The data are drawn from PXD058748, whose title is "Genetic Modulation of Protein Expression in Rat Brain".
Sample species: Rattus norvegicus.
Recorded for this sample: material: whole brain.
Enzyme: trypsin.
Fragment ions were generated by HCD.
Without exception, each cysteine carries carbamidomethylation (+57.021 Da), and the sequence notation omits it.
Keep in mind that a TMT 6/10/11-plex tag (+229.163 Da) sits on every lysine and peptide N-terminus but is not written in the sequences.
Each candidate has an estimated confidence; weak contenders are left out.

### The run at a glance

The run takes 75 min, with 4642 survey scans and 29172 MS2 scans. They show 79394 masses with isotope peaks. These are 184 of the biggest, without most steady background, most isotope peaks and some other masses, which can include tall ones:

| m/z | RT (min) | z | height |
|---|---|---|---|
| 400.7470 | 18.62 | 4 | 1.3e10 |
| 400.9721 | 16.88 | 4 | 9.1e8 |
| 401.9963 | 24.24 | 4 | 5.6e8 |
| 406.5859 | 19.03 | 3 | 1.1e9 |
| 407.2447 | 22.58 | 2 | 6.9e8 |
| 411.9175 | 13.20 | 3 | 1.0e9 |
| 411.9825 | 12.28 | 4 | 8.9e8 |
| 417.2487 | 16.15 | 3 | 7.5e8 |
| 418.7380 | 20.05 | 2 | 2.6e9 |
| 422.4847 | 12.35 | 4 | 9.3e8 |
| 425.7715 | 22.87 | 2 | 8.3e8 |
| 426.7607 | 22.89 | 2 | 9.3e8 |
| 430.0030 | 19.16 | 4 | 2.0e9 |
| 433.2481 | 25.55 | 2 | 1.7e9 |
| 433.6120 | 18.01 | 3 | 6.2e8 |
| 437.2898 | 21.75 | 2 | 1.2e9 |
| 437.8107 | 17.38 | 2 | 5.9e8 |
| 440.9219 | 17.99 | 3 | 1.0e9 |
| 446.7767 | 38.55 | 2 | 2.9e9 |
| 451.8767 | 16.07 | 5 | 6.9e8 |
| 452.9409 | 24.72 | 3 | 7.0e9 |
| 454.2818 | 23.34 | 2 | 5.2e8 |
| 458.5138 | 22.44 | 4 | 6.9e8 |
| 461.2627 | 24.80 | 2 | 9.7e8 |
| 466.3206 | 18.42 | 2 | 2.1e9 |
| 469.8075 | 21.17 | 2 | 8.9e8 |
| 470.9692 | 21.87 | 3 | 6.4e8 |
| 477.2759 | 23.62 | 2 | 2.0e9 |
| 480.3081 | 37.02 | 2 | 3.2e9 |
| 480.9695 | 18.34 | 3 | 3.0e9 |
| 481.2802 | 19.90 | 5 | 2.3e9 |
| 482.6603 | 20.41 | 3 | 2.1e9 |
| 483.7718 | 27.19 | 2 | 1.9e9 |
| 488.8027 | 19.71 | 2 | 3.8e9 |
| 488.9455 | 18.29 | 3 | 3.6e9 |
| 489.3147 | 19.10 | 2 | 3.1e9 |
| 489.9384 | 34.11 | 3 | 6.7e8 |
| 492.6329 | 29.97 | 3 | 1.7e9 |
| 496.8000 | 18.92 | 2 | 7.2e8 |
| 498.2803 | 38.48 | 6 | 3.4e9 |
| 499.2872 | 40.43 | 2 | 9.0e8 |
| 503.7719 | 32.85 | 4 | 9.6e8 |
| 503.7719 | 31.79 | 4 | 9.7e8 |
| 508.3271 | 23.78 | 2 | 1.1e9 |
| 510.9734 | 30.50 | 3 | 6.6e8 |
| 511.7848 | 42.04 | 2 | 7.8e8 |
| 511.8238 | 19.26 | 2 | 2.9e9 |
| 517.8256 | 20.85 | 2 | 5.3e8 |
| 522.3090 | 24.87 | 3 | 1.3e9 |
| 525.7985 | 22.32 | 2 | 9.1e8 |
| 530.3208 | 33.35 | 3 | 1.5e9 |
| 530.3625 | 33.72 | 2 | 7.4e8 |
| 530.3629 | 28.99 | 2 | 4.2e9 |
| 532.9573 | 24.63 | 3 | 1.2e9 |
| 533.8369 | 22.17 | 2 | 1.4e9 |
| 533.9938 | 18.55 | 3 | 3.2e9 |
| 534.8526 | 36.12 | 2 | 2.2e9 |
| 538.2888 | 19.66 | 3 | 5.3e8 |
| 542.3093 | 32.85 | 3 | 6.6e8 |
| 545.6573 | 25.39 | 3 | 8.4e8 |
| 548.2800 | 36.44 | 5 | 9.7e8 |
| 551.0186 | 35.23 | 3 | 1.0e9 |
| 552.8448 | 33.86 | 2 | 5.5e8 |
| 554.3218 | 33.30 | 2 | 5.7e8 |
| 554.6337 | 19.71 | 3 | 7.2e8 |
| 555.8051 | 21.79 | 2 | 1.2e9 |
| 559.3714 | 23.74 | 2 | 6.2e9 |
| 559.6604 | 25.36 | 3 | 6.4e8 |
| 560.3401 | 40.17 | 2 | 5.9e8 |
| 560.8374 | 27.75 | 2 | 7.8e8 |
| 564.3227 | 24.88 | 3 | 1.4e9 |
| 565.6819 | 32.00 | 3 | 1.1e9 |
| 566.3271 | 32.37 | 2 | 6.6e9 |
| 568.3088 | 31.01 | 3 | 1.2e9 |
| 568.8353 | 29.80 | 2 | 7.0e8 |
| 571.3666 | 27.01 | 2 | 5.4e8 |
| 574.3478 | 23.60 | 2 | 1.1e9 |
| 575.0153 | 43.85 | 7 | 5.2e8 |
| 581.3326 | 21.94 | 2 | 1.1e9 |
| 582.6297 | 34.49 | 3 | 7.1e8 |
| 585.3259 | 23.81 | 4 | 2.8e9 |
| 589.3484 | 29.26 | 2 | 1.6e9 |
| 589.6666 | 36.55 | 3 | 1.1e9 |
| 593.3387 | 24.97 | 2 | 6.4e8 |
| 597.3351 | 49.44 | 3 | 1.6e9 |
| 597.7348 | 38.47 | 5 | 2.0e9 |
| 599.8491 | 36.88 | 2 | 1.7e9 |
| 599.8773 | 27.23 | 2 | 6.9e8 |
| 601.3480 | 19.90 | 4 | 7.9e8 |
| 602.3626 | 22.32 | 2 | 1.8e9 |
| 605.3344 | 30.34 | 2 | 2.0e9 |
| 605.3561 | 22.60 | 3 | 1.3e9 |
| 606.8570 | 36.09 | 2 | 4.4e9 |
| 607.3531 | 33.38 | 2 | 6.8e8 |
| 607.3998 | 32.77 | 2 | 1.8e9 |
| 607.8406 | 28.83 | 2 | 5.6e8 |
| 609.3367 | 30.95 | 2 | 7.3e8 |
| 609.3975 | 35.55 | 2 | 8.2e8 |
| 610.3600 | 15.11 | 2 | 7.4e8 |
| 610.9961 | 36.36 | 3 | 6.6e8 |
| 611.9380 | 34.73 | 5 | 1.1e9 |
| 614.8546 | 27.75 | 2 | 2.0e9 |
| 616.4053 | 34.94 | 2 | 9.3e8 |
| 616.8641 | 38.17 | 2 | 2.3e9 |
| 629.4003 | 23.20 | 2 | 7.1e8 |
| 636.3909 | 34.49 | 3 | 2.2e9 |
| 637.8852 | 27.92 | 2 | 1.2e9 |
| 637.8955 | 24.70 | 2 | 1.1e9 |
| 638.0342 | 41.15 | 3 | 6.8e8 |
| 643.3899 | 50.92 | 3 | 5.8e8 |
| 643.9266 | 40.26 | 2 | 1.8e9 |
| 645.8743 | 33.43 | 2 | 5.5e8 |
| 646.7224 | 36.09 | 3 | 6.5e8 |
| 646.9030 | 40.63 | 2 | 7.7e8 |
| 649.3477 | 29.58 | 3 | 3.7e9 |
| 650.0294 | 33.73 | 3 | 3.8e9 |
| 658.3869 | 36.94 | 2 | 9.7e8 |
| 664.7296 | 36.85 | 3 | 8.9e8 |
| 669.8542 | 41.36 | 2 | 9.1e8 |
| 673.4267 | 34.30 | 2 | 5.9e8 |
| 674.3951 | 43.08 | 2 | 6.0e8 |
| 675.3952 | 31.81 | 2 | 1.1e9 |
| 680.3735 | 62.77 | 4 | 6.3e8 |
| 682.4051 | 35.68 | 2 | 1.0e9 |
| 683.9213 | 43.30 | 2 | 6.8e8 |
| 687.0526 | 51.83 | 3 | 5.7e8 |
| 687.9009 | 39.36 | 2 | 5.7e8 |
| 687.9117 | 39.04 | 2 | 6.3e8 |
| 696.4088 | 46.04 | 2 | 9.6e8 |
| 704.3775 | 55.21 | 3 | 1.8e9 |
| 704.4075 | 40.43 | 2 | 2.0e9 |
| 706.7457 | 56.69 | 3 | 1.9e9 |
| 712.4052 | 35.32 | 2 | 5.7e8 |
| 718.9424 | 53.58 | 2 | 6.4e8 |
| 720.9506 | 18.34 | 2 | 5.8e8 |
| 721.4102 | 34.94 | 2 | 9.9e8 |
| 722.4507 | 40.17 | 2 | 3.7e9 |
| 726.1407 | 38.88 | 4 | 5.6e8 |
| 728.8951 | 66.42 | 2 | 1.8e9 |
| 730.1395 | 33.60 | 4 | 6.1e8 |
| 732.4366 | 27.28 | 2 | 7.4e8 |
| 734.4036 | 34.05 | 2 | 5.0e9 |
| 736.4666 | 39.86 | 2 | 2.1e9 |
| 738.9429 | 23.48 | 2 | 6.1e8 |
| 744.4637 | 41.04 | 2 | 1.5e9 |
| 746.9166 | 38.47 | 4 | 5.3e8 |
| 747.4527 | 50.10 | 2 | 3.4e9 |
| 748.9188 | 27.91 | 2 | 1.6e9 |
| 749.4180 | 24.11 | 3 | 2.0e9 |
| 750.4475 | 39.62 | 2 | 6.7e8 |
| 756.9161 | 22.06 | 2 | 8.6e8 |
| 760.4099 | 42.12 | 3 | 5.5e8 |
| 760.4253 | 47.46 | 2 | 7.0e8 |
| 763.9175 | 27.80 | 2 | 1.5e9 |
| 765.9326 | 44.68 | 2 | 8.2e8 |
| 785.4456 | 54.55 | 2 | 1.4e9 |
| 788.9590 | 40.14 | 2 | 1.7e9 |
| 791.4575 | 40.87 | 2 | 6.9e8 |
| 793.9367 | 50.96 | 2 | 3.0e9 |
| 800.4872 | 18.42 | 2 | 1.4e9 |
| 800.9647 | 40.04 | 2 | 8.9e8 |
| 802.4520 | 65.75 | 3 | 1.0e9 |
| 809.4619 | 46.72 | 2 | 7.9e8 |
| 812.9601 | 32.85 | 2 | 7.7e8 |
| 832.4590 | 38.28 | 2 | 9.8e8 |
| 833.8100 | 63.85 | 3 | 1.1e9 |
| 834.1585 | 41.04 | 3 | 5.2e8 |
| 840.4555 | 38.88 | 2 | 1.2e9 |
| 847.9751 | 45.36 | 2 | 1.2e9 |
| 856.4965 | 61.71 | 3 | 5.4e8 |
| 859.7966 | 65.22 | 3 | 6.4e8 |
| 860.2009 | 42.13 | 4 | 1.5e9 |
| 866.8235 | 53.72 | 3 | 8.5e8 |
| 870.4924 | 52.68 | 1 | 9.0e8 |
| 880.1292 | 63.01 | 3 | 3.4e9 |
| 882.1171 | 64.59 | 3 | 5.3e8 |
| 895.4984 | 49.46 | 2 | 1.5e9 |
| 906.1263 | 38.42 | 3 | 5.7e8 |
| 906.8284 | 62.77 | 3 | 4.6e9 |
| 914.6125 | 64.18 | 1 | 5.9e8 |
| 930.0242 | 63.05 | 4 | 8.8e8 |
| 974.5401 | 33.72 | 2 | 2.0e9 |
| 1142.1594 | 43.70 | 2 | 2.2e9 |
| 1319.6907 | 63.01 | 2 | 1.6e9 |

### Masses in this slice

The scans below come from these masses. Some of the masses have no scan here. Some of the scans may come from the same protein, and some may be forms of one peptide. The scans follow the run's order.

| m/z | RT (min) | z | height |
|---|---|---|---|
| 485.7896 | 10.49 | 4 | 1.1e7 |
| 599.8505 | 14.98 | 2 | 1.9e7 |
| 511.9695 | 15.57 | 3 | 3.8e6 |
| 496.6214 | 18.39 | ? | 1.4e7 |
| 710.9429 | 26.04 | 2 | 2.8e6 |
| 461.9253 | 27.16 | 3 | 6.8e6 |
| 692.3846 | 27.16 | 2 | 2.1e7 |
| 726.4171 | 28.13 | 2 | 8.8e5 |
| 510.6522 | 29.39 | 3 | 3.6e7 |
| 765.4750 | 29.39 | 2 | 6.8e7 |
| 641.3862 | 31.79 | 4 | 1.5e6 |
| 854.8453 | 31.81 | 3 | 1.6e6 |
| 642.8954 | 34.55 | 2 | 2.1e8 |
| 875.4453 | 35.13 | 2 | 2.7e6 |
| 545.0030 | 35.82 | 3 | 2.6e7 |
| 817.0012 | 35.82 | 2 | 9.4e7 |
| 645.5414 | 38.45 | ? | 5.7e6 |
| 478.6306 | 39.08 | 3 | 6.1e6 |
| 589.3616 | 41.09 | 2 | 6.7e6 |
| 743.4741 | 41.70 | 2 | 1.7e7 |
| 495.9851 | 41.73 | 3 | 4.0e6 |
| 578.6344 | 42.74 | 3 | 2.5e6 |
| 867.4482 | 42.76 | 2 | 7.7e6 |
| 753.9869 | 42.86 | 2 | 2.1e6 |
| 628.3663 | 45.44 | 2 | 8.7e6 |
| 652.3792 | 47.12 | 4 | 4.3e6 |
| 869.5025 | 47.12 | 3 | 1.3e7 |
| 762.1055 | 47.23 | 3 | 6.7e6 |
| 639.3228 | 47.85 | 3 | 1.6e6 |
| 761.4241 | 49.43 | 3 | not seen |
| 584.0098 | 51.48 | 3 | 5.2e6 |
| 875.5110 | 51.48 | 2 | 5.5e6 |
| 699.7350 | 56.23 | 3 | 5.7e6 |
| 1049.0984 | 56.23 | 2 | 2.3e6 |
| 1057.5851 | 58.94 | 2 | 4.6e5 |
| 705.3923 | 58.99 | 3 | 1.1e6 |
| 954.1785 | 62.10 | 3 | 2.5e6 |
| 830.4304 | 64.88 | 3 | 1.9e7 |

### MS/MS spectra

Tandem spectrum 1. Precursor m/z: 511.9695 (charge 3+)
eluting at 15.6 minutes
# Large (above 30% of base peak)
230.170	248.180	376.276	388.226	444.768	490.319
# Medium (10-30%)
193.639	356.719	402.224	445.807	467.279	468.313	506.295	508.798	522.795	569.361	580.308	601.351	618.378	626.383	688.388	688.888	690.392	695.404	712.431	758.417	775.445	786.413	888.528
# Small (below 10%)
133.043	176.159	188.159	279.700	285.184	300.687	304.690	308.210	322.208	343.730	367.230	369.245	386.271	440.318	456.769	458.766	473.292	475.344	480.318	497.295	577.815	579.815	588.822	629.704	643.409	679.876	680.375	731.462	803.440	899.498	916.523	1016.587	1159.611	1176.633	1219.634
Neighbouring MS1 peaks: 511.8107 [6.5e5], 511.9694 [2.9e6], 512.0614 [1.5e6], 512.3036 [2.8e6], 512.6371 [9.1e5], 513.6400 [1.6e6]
Assignments: 376.276 -> y1; 490.319 -> y2; 618.378 -> y3; 731.462 -> y4; 386.271 -> b1; 193.639 -> b1^2; 643.409 -> b4; 322.208 -> b4^2; 803.440 -> b5; 402.224 -> b5^2; 916.523 -> b6; 458.766 -> b6^2; 522.795 -> b7^2; 579.815 -> b8^2; 473.292 -> y2-17; 601.351 -> y3-17; 468.313 -> b2-17; 569.361 -> b3-17; 285.184 -> b3-17^2; 626.383 -> b4-17; 786.413 -> b5-17; 899.498 -> b6-17; 775.445 -> a5; 888.528 -> a6; 506.295 -> precursor-17^3; 133.043 -> Imm-C(cam); 230.170 -> cleaved tag
Peptide candidates:
  RVTGCLQNK | 0.99
Protein: RCC1 and BTB domain-containing protein 2 (Rcbtb2, Q6P798)

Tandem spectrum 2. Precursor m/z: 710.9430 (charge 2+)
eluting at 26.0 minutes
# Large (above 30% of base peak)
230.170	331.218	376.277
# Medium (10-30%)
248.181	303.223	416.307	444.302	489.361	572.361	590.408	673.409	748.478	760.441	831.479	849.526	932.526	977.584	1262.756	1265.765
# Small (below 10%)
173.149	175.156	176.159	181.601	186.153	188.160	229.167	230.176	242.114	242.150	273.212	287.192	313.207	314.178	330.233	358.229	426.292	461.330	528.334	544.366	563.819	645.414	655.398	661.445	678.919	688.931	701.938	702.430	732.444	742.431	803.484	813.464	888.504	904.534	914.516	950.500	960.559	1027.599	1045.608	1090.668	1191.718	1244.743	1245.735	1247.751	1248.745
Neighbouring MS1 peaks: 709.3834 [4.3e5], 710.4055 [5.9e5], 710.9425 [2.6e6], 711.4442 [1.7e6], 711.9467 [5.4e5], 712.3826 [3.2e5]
Assignments: 376.277 -> y1; 489.361 -> y2; 590.408 -> y3; 661.445 -> y4; 748.478 -> y5; 849.526 -> y6; 977.584 -> y7; 1090.668 -> y8; 331.218 -> b1; 444.302 -> b2; 572.361 -> b3; 673.409 -> b4; 760.441 -> b5; 831.479 -> b6; 932.526 -> b7; 1045.608 -> b8; 960.559 -> y7-17; 426.292 -> b2-18; 655.398 -> b4-18; 742.431 -> b5-18; 813.464 -> b6-18; 914.516 -> b7-18; 1027.599 -> b8-18; 303.223 -> a1; 416.307 -> a2; 544.366 -> a3; 645.414 -> a4; 732.444 -> a5; 803.484 -> a6; 904.534 -> a7; 701.938 -> precursor-18^2; 702.430 -> precursor-17^2; 242.150 -> LQ internal; 230.170 -> cleaved tag
Peptide candidates:
  TLQTSATLK | 0.99
Protein: Sterol regulatory element-binding protein cleavage-activating protein (Scap, A2RRU4)

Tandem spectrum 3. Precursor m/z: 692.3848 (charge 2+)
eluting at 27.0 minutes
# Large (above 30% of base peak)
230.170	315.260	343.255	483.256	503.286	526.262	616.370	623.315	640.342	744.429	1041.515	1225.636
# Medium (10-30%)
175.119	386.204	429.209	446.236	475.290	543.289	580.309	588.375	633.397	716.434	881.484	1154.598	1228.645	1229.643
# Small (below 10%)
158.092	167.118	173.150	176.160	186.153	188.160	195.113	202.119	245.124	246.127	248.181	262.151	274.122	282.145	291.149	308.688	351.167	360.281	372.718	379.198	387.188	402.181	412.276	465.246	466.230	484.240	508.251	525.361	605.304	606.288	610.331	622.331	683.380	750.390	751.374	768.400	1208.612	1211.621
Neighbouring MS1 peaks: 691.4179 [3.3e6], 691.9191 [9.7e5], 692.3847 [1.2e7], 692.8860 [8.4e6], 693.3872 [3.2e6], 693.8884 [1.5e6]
Assignments: 175.119 -> y1; 262.151 -> y2; 446.236 -> y4; 543.289 -> y5; 640.342 -> y6; 768.400 -> y7; 881.484 -> y8; 1041.515 -> y9; 343.255 -> b1; 503.286 -> b2; 616.370 -> b3; 744.429 -> b4; 158.092 -> y1-17; 245.124 -> y2-17; 429.209 -> y4-17; 526.262 -> y5-17; 622.331 -> y6-18; 623.315 -> y6-17; 750.390 -> y7-18; 751.374 -> y7-17; 315.260 -> a1; 475.290 -> a2; 588.375 -> a3; 716.434 -> a4; 683.380 -> precursor-18^2; 167.118 -> PP-28 internal; 195.113 -> PP internal; 246.127 -> CL-28 internal; 274.122 -> CL internal; 282.145 -> PPS internal; 379.198 -> PPPS internal; 402.181 -> CLQ internal; 466.230 -> PPPSS internal; 230.170 -> cleaved tag
Peptide candidates:
  ICLQPPPSSR | 0.99
Protein: Valine--tRNA ligase (Vars1, Q04462)

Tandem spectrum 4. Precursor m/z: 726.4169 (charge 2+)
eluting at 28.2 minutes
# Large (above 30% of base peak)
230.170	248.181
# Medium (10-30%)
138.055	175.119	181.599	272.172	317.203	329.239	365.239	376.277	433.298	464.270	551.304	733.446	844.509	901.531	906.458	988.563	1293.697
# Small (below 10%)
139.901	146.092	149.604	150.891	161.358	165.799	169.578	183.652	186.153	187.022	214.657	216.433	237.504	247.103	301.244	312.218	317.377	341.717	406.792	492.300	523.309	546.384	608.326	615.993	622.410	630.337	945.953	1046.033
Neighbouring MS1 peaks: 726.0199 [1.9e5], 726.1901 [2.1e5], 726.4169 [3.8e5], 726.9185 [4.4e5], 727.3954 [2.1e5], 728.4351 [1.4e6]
Assignments: 376.277 -> y1; 433.298 -> y2; 546.384 -> y3; 844.509 -> y6; 901.531 -> y7; 988.563 -> y8; 317.203 -> b1; 464.270 -> b2; 551.304 -> b3; 608.326 -> b4; 906.458 -> b7; 523.309 -> a3; 230.170 -> cleaved tag
Peptide candidates:
  SFSGPSNLGK | 0.99
Protein: Similar to KIAA1128 protein (Predicted), isoform CRA_a (Ccser2, A6K9I4)

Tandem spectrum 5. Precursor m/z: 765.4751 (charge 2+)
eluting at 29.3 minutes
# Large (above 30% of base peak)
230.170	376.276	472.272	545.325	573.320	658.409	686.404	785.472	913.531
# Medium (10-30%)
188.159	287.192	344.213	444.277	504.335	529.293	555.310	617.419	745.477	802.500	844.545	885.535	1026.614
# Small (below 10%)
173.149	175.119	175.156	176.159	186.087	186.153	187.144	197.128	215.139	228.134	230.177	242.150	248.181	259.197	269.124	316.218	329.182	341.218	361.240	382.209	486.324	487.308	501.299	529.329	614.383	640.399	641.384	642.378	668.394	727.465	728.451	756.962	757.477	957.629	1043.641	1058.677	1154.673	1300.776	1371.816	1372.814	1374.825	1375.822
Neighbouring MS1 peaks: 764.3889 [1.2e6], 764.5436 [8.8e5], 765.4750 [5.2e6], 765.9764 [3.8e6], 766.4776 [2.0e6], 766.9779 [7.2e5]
Assignments: 376.276 -> y1; 504.335 -> y2; 617.419 -> y3; 745.477 -> y4; 844.545 -> y5; 957.629 -> y6; 1058.677 -> y7; 287.192 -> b1; 344.213 -> b2; 472.272 -> b3; 573.320 -> b4; 686.404 -> b5; 785.472 -> b6; 913.531 -> b7; 1026.614 -> b8; 1154.673 -> b9; 486.324 -> y2-18; 487.308 -> y2-17; 727.465 -> y4-18; 728.451 -> y4-17; 555.310 -> b4-18; 668.394 -> b5-18; 259.197 -> a1; 316.218 -> a2; 444.277 -> a3; 545.325 -> a4; 658.409 -> a5; 757.477 -> a6; 885.535 -> a7; 756.962 -> precursor-17^2; 186.087 -> GQ internal; 187.144 -> TI-28 internal; 197.128 -> TI-18 internal; 215.139 -> TI internal; 228.134 -> VQ internal; 242.150 -> QL internal; 341.218 -> IVQ internal; 230.170 -> cleaved tag
Peptide candidates:
  GGQTIVQLQK | 0.99
Protein: NOVA alternative splicing regulator 2 (Nova2, F1M4H5)

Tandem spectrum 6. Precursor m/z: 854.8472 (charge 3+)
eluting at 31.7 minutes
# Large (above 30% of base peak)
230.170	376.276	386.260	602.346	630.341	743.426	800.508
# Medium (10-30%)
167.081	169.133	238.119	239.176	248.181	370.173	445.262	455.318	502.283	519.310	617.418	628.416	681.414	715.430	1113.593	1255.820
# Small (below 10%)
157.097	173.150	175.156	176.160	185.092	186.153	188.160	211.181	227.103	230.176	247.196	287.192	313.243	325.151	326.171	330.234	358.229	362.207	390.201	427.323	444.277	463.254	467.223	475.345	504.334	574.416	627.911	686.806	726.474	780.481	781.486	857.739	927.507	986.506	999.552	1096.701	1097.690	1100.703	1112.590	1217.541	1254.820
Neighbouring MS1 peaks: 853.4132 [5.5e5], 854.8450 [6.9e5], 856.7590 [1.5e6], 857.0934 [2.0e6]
Assignments: 376.276 -> y1; 475.345 -> y2; 574.416 -> y3; 800.508 -> y5; 1254.820 -> y7; 627.911 -> y7^2; 287.192 -> b1; 358.229 -> b2; 445.262 -> b3; 502.283 -> b4; 630.341 -> b5; 743.426 -> b6; 927.507 -> b8; 1112.590 -> b10; 330.234 -> a2; 602.346 -> a5; 715.430 -> a6; 326.171 -> PEV internal; 370.173 -> PSAN internal; 467.223 -> PSANP internal; 681.414 -> PKPE internal; 780.481 -> PKPEV internal; 230.170 -> cleaved tag; 1255.820 -> y7 iso1
Peptide candidates:
  GASGQLPSANPVPKPEVVK | 0.99
Protein: RCG45278, isoform CRA_a (Jcad, A6K9F8)

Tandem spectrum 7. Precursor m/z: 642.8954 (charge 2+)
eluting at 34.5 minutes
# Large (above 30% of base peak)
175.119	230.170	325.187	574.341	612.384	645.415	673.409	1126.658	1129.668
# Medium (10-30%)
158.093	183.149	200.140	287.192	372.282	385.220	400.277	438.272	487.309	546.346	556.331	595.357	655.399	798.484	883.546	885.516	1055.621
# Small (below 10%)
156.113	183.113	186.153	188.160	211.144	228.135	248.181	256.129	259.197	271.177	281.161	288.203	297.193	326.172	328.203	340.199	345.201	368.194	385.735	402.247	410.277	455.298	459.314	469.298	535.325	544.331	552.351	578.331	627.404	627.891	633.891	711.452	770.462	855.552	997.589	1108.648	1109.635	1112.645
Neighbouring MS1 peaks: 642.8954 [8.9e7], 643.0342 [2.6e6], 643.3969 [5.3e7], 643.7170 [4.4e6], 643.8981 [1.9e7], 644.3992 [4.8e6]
Assignments: 175.119 -> y1; 288.203 -> y2; 402.247 -> y3; 612.384 -> y5; 711.452 -> y6; 798.484 -> y7; 885.516 -> y8; 287.192 -> b1; 400.277 -> b2; 487.309 -> b3; 574.341 -> b4; 673.409 -> b5; 770.462 -> b6; 883.546 -> b7; 997.589 -> b8; 158.093 -> y1-17; 271.177 -> y2-17; 385.220 -> y3-17; 595.357 -> y5-17; 469.298 -> b3-18; 556.331 -> b4-18; 655.399 -> b5-18; 259.197 -> a1; 372.282 -> a2; 459.314 -> a3; 546.346 -> a4; 645.415 -> a5; 855.552 -> a7; 633.891 -> precursor-18^2; 183.149 -> PI-28 internal; 200.140 -> IN-28 internal; 211.144 -> PI internal; 228.135 -> IN internal; 325.187 -> PIN internal; 438.272 -> PINL internal; 230.170 -> cleaved tag
Peptide candidates:
  GISSVPINLR | 0.99
Protein: Dynamin-3 (Dnm3, Q08877)

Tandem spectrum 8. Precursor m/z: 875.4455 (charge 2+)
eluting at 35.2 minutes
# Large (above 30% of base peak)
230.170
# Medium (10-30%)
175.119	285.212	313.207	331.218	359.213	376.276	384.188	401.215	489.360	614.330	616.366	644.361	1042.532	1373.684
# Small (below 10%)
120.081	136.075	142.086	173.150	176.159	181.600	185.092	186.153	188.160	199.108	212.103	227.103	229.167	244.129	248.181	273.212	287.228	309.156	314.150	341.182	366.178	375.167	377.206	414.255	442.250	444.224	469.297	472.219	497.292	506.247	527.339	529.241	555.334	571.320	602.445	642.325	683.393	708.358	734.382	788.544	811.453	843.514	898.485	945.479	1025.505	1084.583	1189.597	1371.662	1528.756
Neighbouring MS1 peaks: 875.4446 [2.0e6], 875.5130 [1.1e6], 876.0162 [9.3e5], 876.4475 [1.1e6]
Assignments: 175.119 -> y1; 401.215 -> y3; 571.320 -> y5; 734.382 -> y6; 945.479 -> y8; 1042.532 -> y9; 1189.597 -> y10; 1373.684 -> y12; 377.206 -> b1; 708.358 -> b4; 384.188 -> y3-17; 1025.505 -> y9-17; 497.292 -> b3-64; 644.361 -> b4-64; 309.156 -> PPN internal; 375.167 -> PNY internal; 472.219 -> PPNY internal; 529.241 -> PPNYG internal; 642.325 -> PPNYGL internal; 120.081 -> Imm-F; 136.075 -> Imm-Y; 230.170 -> cleaved tag
Peptide candidates:
  M[Oxidation]PSFPPNYGLPER | 0.99
Protein: NADH dehydrogenase [ubiquinone] 1 beta subcomplex subunit 7 (Ndufb7, D3ZLT1)

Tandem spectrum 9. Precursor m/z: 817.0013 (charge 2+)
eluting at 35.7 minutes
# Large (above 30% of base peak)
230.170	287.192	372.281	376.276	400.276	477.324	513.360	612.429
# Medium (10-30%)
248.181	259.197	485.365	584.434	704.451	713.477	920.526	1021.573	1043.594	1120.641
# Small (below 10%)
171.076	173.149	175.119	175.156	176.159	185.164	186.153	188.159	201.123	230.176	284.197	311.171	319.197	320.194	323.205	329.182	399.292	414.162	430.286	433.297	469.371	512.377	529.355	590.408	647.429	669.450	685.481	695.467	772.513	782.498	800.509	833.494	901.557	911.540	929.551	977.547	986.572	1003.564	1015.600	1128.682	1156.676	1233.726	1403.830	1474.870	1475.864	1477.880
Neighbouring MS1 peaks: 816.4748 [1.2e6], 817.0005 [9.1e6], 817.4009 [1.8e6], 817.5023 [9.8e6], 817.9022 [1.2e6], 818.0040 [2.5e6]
Assignments: 376.276 -> y1; 477.324 -> y2; 590.408 -> y3; 647.429 -> y4; 704.451 -> y5; 833.494 -> y6; 920.526 -> y7; 1021.573 -> y8; 1120.641 -> y9; 1233.726 -> y10; 287.192 -> b1; 400.276 -> b2; 513.360 -> b3; 612.429 -> b4; 713.477 -> b5; 800.509 -> b6; 929.551 -> b7; 986.572 -> b8; 1043.594 -> b9; 1156.676 -> b10; 1003.564 -> y8-18; 695.467 -> b5-18; 782.498 -> b6-18; 911.540 -> b7-18; 259.197 -> a1; 372.281 -> a2; 485.365 -> a3; 584.434 -> a4; 685.481 -> a5; 772.513 -> a6; 901.557 -> a7; 1015.600 -> a9; 1128.682 -> a10; 201.123 -> VT internal; 329.182 -> GGIT internal; 230.170 -> cleaved tag
Peptide candidates:
  GILVTSEGGITK | 0.99
Protein: Enoyl-CoA delta isomerase 2 (Eci2, Q5XIC0)

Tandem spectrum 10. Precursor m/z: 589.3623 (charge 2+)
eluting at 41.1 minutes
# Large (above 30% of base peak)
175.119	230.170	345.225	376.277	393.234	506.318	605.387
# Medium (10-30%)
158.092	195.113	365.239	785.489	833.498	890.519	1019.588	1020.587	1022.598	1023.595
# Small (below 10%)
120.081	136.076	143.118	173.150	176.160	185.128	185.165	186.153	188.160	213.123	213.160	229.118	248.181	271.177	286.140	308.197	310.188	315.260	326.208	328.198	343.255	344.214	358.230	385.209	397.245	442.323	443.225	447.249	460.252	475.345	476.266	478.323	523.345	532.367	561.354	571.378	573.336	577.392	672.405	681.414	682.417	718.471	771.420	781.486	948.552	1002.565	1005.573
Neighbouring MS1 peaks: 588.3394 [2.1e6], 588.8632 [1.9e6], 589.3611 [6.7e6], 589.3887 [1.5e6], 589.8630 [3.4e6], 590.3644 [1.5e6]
Assignments: 175.119 -> y1; 345.225 -> y3; 460.252 -> y4; 573.336 -> y5; 672.405 -> y6; 785.489 -> y7; 393.234 -> b1; 506.318 -> b2; 605.387 -> b3; 718.471 -> b4; 833.498 -> b5; 890.519 -> b6; 158.092 -> y1-17; 271.177 -> y2-17; 328.198 -> y3-17; 443.225 -> y4-17; 365.239 -> a1; 478.323 -> a2; 577.392 -> a3; 185.165 -> IV-28 internal; 213.160 -> IV internal; 229.118 -> ID internal; 286.140 -> IDG internal; 385.209 -> VIDG internal; 136.076 -> Imm-Y; 230.170 -> cleaved tag
Peptide candidates:
  YIVIDGLR | 0.99
Protein: Volume-regulated anion channel subunit LRRC8A (Lrrc8a, Q4V8I7)

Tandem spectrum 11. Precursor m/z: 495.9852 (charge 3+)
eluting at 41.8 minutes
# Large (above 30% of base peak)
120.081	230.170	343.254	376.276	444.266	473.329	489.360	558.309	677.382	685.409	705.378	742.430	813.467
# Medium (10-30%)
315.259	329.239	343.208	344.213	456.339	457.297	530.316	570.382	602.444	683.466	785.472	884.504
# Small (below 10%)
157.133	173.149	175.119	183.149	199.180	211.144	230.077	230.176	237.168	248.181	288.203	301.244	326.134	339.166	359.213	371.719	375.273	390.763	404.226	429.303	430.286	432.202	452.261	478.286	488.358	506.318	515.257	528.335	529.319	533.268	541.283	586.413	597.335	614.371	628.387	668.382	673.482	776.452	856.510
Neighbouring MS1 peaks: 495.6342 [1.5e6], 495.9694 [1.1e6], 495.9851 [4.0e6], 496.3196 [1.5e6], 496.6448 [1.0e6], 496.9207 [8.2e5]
Assignments: 376.276 -> y1; 489.360 -> y2; 602.444 -> y3; 673.482 -> y4; 343.254 -> b1; 456.339 -> b2; 570.382 -> b3; 685.409 -> b4; 742.430 -> b5; 813.467 -> b6; 884.504 -> b7; 668.382 -> b4-17; 315.259 -> a1; 785.472 -> a6; 856.510 -> a7; 230.077 -> ND internal; 230.170 -> cleaved tag
Peptide candidates:
  IINDGAAILK | 0.99
Protein: Serine/threonine-protein phosphatase (Ppp3cc, E2CWF0)

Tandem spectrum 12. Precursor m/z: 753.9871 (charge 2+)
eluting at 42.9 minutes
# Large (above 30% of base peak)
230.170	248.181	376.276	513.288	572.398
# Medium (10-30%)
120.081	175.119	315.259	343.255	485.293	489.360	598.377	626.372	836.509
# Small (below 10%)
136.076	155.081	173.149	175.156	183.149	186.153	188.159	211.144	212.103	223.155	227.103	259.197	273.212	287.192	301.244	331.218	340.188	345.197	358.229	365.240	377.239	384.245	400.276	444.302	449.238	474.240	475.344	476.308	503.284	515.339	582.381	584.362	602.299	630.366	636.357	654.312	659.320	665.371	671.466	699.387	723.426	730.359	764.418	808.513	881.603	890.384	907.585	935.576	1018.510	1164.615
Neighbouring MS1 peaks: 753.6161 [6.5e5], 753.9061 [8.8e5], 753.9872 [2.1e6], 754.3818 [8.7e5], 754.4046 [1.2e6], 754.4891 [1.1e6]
Assignments: 376.276 -> y1; 475.344 -> y2; 572.398 -> y3; 671.466 -> y4; 881.603 -> y6; 287.192 -> b1; 384.245 -> b2; 513.288 -> b3; 626.372 -> b4; 723.426 -> b5; 836.509 -> b6; 935.576 -> b7; 259.197 -> a1; 485.293 -> a3; 598.377 -> a4; 808.513 -> a6; 907.585 -> a7; 340.188 -> PEL internal; 230.170 -> cleaved tag
Peptide candidates:
  GPELPLVPVK | 0.99
Protein: U5 small nuclear ribonucleoprotein 40 kDa protein (Snrnp40, D4A944)

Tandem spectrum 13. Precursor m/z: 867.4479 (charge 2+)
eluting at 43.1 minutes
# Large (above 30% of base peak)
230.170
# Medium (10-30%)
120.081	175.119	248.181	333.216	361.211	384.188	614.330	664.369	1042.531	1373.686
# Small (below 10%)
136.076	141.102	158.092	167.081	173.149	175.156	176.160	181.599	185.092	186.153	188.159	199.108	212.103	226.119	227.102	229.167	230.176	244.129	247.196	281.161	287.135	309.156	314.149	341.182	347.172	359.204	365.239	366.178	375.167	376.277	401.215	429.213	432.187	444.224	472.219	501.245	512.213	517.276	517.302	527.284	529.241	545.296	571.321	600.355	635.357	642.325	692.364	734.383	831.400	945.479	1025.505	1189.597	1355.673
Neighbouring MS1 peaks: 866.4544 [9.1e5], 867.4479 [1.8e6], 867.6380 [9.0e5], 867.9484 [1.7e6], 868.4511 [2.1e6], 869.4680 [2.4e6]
Against scan 8, the neutral mass is about 16.00 Da lighter. Shared peaks include that scan's y1, y3, y5, y6, y8, y9, y10 and y12. Moved by the same mass: that scan's b1 to 361.211, b4 to 692.364.
Assignments: 175.119 -> y1; 401.215 -> y3; 571.321 -> y5; 734.383 -> y6; 945.479 -> y8; 1042.531 -> y9; 1189.597 -> y10; 1373.686 -> y12; 361.211 -> b1; 545.296 -> b3; 692.364 -> b4; 158.092 -> y1-17; 287.135 -> y2-17; 384.188 -> y3-17; 831.400 -> y7-17; 1025.505 -> y9-17; 1355.673 -> y12-18; 527.284 -> b3-18; 333.216 -> a1; 517.302 -> a3; 664.369 -> a4; 309.156 -> PPN internal; 375.167 -> PNY internal; 429.213 -> PSFP internal; 432.187 -> PNYG internal; 472.219 -> PPNY internal; 529.241 -> PPNYG internal; 642.325 -> PPNYGL internal; 120.081 -> Imm-F; 136.076 -> Imm-Y; 230.170 -> cleaved tag
Peptide candidates:
  MPSFPPNYGLPER | 0.99
Protein: NADH dehydrogenase [ubiquinone] 1 beta subcomplex subunit 7 (Ndufb7, D3ZLT1)

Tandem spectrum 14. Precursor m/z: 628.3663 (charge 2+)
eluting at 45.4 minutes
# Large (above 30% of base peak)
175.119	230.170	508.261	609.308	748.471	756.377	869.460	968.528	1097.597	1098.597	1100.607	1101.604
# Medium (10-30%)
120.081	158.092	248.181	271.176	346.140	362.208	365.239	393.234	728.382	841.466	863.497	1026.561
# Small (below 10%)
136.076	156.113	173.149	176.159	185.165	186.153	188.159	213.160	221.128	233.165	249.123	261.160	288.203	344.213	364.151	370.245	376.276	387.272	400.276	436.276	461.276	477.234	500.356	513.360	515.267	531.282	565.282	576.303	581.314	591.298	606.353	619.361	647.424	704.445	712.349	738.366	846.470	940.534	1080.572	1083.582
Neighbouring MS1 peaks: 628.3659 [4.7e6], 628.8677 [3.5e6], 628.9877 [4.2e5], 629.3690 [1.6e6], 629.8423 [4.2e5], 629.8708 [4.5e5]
Assignments: 175.119 -> y1; 288.203 -> y2; 387.272 -> y3; 500.356 -> y4; 647.424 -> y5; 748.471 -> y6; 863.497 -> y7; 393.234 -> b1; 508.261 -> b2; 609.308 -> b3; 756.377 -> b4; 869.460 -> b5; 968.528 -> b6; 158.092 -> y1-17; 271.176 -> y2-17; 370.245 -> y3-17; 846.470 -> y7-17; 591.298 -> b3-18; 738.366 -> b4-18; 365.239 -> a1; 581.314 -> a3; 728.382 -> a4; 841.466 -> a5; 940.534 -> a6; 619.361 -> precursor-18^2; 185.165 -> LV-28 internal; 213.160 -> LV internal; 221.128 -> TF-28 internal; 233.165 -> FL-28 internal; 249.123 -> TF internal; 261.160 -> FL internal; 346.140 -> DTF-18 internal; 362.208 -> TFL internal; 364.151 -> DTF internal; 461.276 -> TFLV internal; 477.234 -> DTFL internal; 120.081 -> Imm-F; 136.076 -> Imm-Y; 230.170 -> cleaved tag
Peptide candidates:
  YDTFLVIR | 0.99
Protein: Lectin, mannose-binding 2-like (Lman2l, A0A8I6G604)

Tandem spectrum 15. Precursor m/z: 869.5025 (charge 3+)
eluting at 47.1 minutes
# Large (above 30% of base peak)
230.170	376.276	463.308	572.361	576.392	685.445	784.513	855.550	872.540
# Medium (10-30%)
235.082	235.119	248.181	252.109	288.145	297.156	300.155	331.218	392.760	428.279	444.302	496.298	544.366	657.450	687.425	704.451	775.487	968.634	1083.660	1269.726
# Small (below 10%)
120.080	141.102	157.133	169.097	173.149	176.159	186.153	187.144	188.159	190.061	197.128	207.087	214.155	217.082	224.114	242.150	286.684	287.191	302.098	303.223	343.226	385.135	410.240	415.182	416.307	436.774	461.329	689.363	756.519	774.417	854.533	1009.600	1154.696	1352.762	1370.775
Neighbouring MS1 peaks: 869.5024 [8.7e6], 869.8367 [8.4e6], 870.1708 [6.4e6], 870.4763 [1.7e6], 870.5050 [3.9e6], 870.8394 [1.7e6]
Assignments: 376.276 -> y1; 463.308 -> y2; 576.392 -> y3; 704.451 -> y4; 775.487 -> y5; 872.540 -> y6; 436.774 -> y6^2; 1009.600 -> y7; 331.218 -> b1; 444.302 -> b2; 572.361 -> b3; 685.445 -> b4; 784.513 -> b5; 855.550 -> b6; 968.634 -> b7; 1083.660 -> b8; 1154.696 -> b9; 1269.726 -> b10; 1370.775 -> b11; 687.425 -> y4-17; 854.533 -> y6-18; 496.298 -> y7-18^2; 1352.762 -> b11-18; 303.223 -> a1; 416.307 -> a2; 544.366 -> a3; 657.450 -> a4; 756.519 -> a5; 141.102 -> PA-28 internal; 169.097 -> PA internal; 214.155 -> LQ-28 internal; 217.082 -> DT internal; 224.114 -> NH-28 internal; 235.119 -> HP internal; 242.150 -> LQ internal; 252.109 -> NH internal; 297.156 -> PAQ internal; 300.155 -> ALD internal; 302.098 -> DAD internal; 410.240 -> PAQL internal; 415.182 -> LDAD internal; 230.170 -> cleaved tag
Peptide candidates:
  TLQLVALDADTINHPAQLSK | 0.99
Protein: Voltage-dependent L-type calcium channel subunit beta-1 (Cacnb1, P54283)

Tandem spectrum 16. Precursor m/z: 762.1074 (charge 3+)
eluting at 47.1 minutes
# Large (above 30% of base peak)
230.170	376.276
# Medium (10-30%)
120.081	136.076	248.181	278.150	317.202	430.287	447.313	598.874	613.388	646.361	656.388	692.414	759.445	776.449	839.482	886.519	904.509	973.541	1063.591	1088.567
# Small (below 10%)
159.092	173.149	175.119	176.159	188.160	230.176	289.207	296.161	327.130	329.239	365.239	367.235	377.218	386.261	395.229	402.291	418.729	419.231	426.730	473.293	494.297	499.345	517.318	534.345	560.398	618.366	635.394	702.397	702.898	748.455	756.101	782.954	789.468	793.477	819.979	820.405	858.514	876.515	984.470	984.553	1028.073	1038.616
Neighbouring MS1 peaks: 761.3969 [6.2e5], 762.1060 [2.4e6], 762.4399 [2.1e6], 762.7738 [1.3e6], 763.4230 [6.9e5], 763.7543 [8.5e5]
Assignments: 376.276 -> y1; 534.345 -> y3; 635.394 -> y4; 692.414 -> y5; 839.482 -> y6; 598.874 -> y7^2; 656.388 -> y8^2; 819.979 -> y11^2; 984.553 -> y14^2; 317.202 -> b1; 430.287 -> b2; 517.318 -> b3; 646.361 -> b4; 759.445 -> b5; 858.514 -> b6; 973.541 -> b7; 1088.567 -> b8; 618.366 -> y4-17; 289.207 -> a1; 402.291 -> a2; 756.101 -> precursor-18^3; 473.293 -> DK internal; 120.081 -> Imm-F; 230.170 -> cleaved tag
Peptide candidates:
  SLSELVDDKFGTGTK | 0.99
Protein: Pleckstrin and Sec7 domain containing 2 (Psd2, A0ABK0L6K1)

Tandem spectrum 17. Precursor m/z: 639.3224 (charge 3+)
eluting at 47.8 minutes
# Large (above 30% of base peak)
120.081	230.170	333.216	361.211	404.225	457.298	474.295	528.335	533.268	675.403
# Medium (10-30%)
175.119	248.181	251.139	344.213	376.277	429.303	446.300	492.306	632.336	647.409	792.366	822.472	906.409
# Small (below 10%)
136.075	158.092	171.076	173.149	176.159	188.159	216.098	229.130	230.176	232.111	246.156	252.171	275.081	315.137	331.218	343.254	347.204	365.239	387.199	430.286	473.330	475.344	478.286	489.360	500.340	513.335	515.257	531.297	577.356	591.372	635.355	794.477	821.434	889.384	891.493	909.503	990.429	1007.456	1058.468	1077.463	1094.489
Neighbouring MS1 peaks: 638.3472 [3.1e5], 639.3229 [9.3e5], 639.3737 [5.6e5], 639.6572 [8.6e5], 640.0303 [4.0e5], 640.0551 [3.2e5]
Assignments: 175.119 -> y1; 246.156 -> y2; 347.204 -> y3; 404.225 -> y4; 533.268 -> y5; 632.336 -> y6; 792.366 -> y7; 906.409 -> y8; 1007.456 -> y9; 1094.489 -> y10; 344.213 -> b1; 457.298 -> b2; 528.335 -> b3; 675.403 -> b4; 822.472 -> b5; 909.503 -> b6; 158.092 -> y1-17; 229.130 -> y2-17; 387.199 -> y4-17; 515.257 -> y5-18; 889.384 -> y8-17; 990.429 -> y9-17; 1077.463 -> y10-17; 891.493 -> b6-18; 429.303 -> a2; 500.340 -> a3; 647.409 -> a4; 794.477 -> a5; 216.098 -> TN internal; 275.081 -> NC internal; 120.081 -> Imm-F; 230.170 -> cleaved tag
Peptide candidates:
  NIAFFSTNCVEGTAR | 0.99
Protein: Sodium/potassium-transporting ATPase subunit alpha-1 (Atp1a1, P06685)

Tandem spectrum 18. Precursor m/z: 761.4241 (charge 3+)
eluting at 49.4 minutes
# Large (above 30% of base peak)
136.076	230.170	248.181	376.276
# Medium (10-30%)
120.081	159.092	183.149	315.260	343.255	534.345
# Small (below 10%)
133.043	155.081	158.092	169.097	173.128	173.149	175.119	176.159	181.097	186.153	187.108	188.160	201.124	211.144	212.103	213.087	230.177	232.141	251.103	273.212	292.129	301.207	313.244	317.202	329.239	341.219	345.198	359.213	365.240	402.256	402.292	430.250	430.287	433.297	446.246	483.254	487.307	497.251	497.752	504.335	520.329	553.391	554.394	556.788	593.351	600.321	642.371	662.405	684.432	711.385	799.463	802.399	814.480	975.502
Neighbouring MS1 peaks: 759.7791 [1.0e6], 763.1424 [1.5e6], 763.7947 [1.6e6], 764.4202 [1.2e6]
Assignments: 376.276 -> y1; 433.297 -> y2; 520.329 -> y3; 345.198 -> b1; 446.246 -> b2; 642.371 -> b4; 802.399 -> b5; 317.202 -> a1; 133.043 -> Imm-C(cam); 230.170 -> cleaved tag
Peptide candidates:
  DTPVCLLAVLGEQHSGK | 0.90
Protein: RING finger protein 112 (Rnf112, O70418)

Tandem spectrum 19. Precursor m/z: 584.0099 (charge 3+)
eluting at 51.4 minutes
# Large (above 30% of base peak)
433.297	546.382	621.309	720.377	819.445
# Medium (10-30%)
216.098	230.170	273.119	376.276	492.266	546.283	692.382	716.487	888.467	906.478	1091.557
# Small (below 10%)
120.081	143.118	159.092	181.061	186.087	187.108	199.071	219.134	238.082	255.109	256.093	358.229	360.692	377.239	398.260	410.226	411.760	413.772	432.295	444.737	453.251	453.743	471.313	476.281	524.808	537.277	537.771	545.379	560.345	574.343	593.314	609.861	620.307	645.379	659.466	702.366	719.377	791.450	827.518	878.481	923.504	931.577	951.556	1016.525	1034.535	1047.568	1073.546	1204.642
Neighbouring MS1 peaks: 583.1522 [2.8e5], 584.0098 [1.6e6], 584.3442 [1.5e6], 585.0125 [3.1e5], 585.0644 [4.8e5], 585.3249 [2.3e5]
Assignments: 376.276 -> y1; 433.297 -> y2; 546.382 -> y3; 659.466 -> y4; 716.487 -> y5; 931.577 -> y7; 377.239 -> b1; 492.266 -> b2; 621.309 -> b3; 720.377 -> b4; 819.445 -> b5; 906.478 -> b6; 1034.535 -> b7; 1091.557 -> b8; 1204.642 -> b9; 827.518 -> y6-17; 702.366 -> b4-18; 888.467 -> b6-18; 1016.525 -> b7-18; 1073.546 -> b8-18; 593.314 -> a3; 692.382 -> a4; 791.450 -> a5; 878.481 -> a6; 186.087 -> QG internal; 187.108 -> VS internal; 216.098 -> SQ internal; 255.109 -> SQG-18 internal; 273.119 -> SQG internal; 120.081 -> Imm-F; 230.170 -> cleaved tag
Peptide candidates:
  FDEVVSQGLLGK | 0.99
Protein: Delphilin (Grid2ip, A0A8I6A1R4)

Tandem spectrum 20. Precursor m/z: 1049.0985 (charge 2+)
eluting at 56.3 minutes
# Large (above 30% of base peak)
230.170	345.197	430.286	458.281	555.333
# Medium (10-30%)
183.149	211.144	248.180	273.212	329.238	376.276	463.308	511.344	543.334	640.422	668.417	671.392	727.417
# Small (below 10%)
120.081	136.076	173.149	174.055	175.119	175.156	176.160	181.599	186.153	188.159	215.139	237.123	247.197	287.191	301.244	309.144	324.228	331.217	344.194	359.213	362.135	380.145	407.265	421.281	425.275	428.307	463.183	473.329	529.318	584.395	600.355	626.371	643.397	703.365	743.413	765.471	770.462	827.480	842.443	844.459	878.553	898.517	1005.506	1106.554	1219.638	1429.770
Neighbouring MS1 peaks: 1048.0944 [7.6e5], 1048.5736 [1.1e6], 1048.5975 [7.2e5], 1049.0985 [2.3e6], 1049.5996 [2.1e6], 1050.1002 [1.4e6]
Assignments: 376.276 -> y1; 463.308 -> y2; 626.371 -> y3; 727.417 -> y4; 842.443 -> y5; 1005.506 -> y6; 1106.554 -> y7; 1219.638 -> y8; 1429.770 -> y10; 345.197 -> b1; 458.281 -> b2; 555.333 -> b3; 668.417 -> b4; 765.471 -> b5; 878.553 -> b6; 430.286 -> a2; 640.422 -> a4; 183.149 -> LP-28 internal; 211.144 -> LP internal; 215.139 -> IT internal; 324.228 -> LPI internal; 362.135 -> TYD-18 internal; 380.145 -> TYD internal; 421.281 -> LPIP internal; 425.275 -> PIIT internal; 703.365 -> PIITYD internal; 136.076 -> Imm-Y; 230.170 -> cleaved tag
Peptide candidates:
  DLPIPIITYDTYSK | 0.99
Protein: Chimaerin (Chn2, A6K0U4)

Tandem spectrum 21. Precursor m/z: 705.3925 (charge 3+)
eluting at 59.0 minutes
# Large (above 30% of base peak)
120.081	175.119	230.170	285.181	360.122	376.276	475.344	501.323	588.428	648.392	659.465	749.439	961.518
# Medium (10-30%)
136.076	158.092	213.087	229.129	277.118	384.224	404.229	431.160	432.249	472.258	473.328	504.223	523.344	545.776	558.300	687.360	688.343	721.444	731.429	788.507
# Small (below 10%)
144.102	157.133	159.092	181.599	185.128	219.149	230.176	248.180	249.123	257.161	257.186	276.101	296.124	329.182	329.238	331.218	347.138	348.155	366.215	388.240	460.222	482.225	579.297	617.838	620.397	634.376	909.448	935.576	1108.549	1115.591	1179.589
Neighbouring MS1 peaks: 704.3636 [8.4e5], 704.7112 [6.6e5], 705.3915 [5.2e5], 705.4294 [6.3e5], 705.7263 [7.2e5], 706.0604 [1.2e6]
Assignments: 376.276 -> y1; 475.344 -> y2; 588.428 -> y3; 659.465 -> y4; 788.507 -> y5; 935.576 -> y6; 331.218 -> b1; 388.240 -> b2; 501.323 -> b3; 648.392 -> b4; 749.439 -> b5; 961.518 -> b7; 1108.549 -> b8; 1179.589 -> b9; 731.429 -> b5-18; 1115.591 -> b9-64; 473.328 -> a3; 620.397 -> a4; 721.444 -> a5; 157.133 -> AI-28 internal; 185.128 -> AI internal; 213.087 -> PD internal; 249.123 -> FT internal; 277.118 -> FE internal; 348.155 -> AFE internal; 360.122 -> PDM[Oxidation] internal; 431.160 -> PDM[Oxidation]A internal; 120.081 -> Imm-F; 230.170 -> cleaved tag
Peptide candidates:
  TGLFTPDM[Oxidation]AFEAIVK | 0.99
Protein: Dynamin-3 (Dnm3, Q08877) (or a close relative)

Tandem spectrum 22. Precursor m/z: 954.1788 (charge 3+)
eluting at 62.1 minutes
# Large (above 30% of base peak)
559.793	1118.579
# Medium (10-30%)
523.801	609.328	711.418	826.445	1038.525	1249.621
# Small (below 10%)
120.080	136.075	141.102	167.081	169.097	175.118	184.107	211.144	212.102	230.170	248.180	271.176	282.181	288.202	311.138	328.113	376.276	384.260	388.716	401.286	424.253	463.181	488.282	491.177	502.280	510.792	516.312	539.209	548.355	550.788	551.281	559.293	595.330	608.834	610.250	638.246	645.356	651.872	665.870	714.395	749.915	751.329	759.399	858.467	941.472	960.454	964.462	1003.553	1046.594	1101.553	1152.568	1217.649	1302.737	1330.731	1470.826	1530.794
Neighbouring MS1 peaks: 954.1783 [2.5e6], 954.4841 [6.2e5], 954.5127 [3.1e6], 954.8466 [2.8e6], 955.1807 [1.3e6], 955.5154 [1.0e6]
Assignments: 175.118 -> y1; 288.202 -> y2; 401.286 -> y3; 548.355 -> y4; 711.418 -> y5; 826.445 -> y6; 941.472 -> y7; 1038.525 -> y8; 1152.568 -> y9; 1249.621 -> y10; 1530.794 -> y13; 388.716 -> b4^2; 1003.553 -> b6; 502.280 -> b6^2; 1118.579 -> b7; 559.793 -> b7^2; 1217.649 -> b8; 609.328 -> b8^2; 1330.731 -> b9; 665.870 -> b9^2; 714.395 -> b10^2; 749.915 -> b11^2; 271.176 -> y2-17; 384.260 -> y3-17; 516.312 -> b2-17; 645.356 -> b3-17; 759.399 -> b4-17; 858.467 -> b5-17; 1101.553 -> b7-17; 550.788 -> b7-18^2; 551.281 -> b7-17^2; 1302.737 -> a9; 141.102 -> PA-28 internal; 169.097 -> PA internal; 184.107 -> PN-28 internal; 211.144 -> LP internal; 212.102 -> PN internal; 282.181 -> LPA internal; 311.138 -> YF internal; 328.113 -> PDD internal; 491.177 -> PDDY internal; 539.209 -> PNPDD internal; 638.246 -> PDDYF internal; 751.329 -> PDDYFL internal; 120.080 -> Imm-F; 136.075 -> Imm-Y; 230.170 -> cleaved tag
Peptide candidates:
  FRENVQDVLPALPNPDDYFLLR | 0.99
Protein: SEC14-like protein 2 (Sec14l2, Q99MS0) (or a close relative)

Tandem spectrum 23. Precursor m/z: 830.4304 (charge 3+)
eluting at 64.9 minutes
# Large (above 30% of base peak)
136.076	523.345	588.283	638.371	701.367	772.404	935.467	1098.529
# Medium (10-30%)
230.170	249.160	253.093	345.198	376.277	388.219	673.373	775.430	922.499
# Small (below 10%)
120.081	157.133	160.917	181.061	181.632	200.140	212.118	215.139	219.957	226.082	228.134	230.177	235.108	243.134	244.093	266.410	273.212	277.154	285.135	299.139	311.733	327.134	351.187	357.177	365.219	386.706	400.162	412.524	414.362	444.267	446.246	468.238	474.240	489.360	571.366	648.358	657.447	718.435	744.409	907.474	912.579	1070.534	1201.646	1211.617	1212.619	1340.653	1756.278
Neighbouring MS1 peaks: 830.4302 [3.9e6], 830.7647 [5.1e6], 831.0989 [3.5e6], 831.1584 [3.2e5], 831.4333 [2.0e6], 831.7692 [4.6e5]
Assignments: 376.277 -> y1; 523.345 -> y2; 638.371 -> y3; 775.430 -> y4; 388.219 -> y4^2; 922.499 -> y5; 345.198 -> b1; 474.240 -> b2; 588.283 -> b3; 701.367 -> b4; 772.404 -> b5; 935.467 -> b6; 1098.529 -> b7; 1211.617 -> b8; 1340.653 -> b9; 446.246 -> a2; 673.373 -> a4; 744.409 -> a5; 907.474 -> a6; 1070.534 -> a7; 200.140 -> NL-28 internal; 215.139 -> IE-28 internal; 226.082 -> EN-18 internal; 228.134 -> NL internal; 235.108 -> AY internal; 243.134 -> IE internal; 244.093 -> EN internal; 249.160 -> YI-28 internal; 253.093 -> HD internal; 277.154 -> YI internal; 285.135 -> FH internal; 299.139 -> YY-28 internal; 327.134 -> YY internal; 357.177 -> ENL internal; 400.162 -> FHD internal; 120.081 -> Imm-F; 136.076 -> Imm-Y; 230.170 -> cleaved tag; 1212.619 -> b8 iso1
Peptide candidates:
  DENLAYYIENLFHDFK | 0.99
Protein: Transferrin receptor protein 1 (Tfrc, Q99376)

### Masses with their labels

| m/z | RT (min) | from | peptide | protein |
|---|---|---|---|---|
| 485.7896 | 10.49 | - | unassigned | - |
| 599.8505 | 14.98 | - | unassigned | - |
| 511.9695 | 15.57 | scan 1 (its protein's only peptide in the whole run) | RVTGCLQNK | Rcbtb2 (rests on one peptide) |
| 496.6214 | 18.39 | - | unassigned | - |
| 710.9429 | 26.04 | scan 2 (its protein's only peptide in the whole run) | TLQTSATLK | Scap (rests on one peptide) |
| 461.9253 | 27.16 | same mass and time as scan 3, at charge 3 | ICLQPPPSSR | Vars1 |
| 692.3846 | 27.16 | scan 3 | ICLQPPPSSR | Vars1 |
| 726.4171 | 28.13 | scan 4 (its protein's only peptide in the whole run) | SFSGPSNLGK | Ccser2 (rests on one peptide) |
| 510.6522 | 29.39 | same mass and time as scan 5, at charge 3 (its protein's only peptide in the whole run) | GGQTIVQLQK | Nova2 (rests on one peptide) |
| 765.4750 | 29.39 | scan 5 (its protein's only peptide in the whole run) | GGQTIVQLQK | Nova2 (rests on one peptide) |
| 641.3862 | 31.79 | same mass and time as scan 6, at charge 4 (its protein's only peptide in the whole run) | GASGQLPSANPVPKPEVVK | Jcad (rests on one peptide) |
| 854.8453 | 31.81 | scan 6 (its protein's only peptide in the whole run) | GASGQLPSANPVPKPEVVK | Jcad (rests on one peptide) |
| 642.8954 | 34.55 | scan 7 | GISSVPINLR | Dnm3 |
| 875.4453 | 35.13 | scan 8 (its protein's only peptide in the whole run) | M[Oxidation]PSFPPNYGLPER | Ndufb7 (rests on one peptide) |
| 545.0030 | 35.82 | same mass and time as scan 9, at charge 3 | GILVTSEGGITK | Eci2 |
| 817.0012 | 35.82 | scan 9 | GILVTSEGGITK | Eci2 |
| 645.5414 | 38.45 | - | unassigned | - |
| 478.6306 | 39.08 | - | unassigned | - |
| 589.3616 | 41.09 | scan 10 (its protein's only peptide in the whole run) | YIVIDGLR | Lrrc8a (rests on one peptide) |
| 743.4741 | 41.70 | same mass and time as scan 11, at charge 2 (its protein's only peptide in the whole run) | IINDGAAILK | Ppp3cc (rests on one peptide) |
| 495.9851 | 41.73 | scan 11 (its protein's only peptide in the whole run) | IINDGAAILK | Ppp3cc (rests on one peptide) |
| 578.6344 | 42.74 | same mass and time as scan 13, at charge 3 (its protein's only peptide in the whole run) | MPSFPPNYGLPER | Ndufb7 (rests on one peptide) |
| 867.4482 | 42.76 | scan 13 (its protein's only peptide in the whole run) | MPSFPPNYGLPER | Ndufb7 (rests on one peptide) |
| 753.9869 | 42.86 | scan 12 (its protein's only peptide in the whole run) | GPELPLVPVK | Snrnp40 (rests on one peptide) |
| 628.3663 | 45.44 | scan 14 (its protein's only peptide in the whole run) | YDTFLVIR | Lman2l (rests on one peptide) |
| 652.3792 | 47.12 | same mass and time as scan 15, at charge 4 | TLQLVALDADTINHPAQLSK | Cacnb1 |
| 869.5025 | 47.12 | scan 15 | TLQLVALDADTINHPAQLSK | Cacnb1 |
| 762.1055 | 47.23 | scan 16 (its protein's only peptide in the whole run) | SLSELVDDKFGTGTK | Psd2 (rests on one peptide) |
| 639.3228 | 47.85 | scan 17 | NIAFFSTNCVEGTAR | Atp1a1 |
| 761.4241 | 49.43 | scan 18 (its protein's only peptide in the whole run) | DTPVCLLAVLGEQHSGK | Rnf112 (rests on one peptide) |
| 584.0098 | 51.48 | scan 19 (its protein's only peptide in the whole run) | FDEVVSQGLLGK | Grid2ip (rests on one peptide) |
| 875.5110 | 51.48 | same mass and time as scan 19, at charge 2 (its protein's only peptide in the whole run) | FDEVVSQGLLGK | Grid2ip (rests on one peptide) |
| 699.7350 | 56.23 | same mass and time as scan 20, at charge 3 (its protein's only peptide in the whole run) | DLPIPIITYDTYSK | Chn2 (rests on one peptide) |
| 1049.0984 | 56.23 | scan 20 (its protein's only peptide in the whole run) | DLPIPIITYDTYSK | Chn2 (rests on one peptide) |
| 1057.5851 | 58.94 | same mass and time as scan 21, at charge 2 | TGLFTPDM[Oxidation]AFEAIVK | Dnm3 (or a close relative) |
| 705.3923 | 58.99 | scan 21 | TGLFTPDM[Oxidation]AFEAIVK | Dnm3 (or a close relative) |
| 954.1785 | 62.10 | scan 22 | FRENVQDVLPALPNPDDYFLLR | Sec14l2 (or a close relative) |
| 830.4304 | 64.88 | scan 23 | DENLAYYIENLFHDFK | Tfrc |

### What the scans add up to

- Scans 7 and 21: 2 peptides of Dynamin-3 (Dnm3, Q08877). These scans cover residues 114-123 and 400-414 of its 869 residues. 1 of the peptides could also come from a close relative.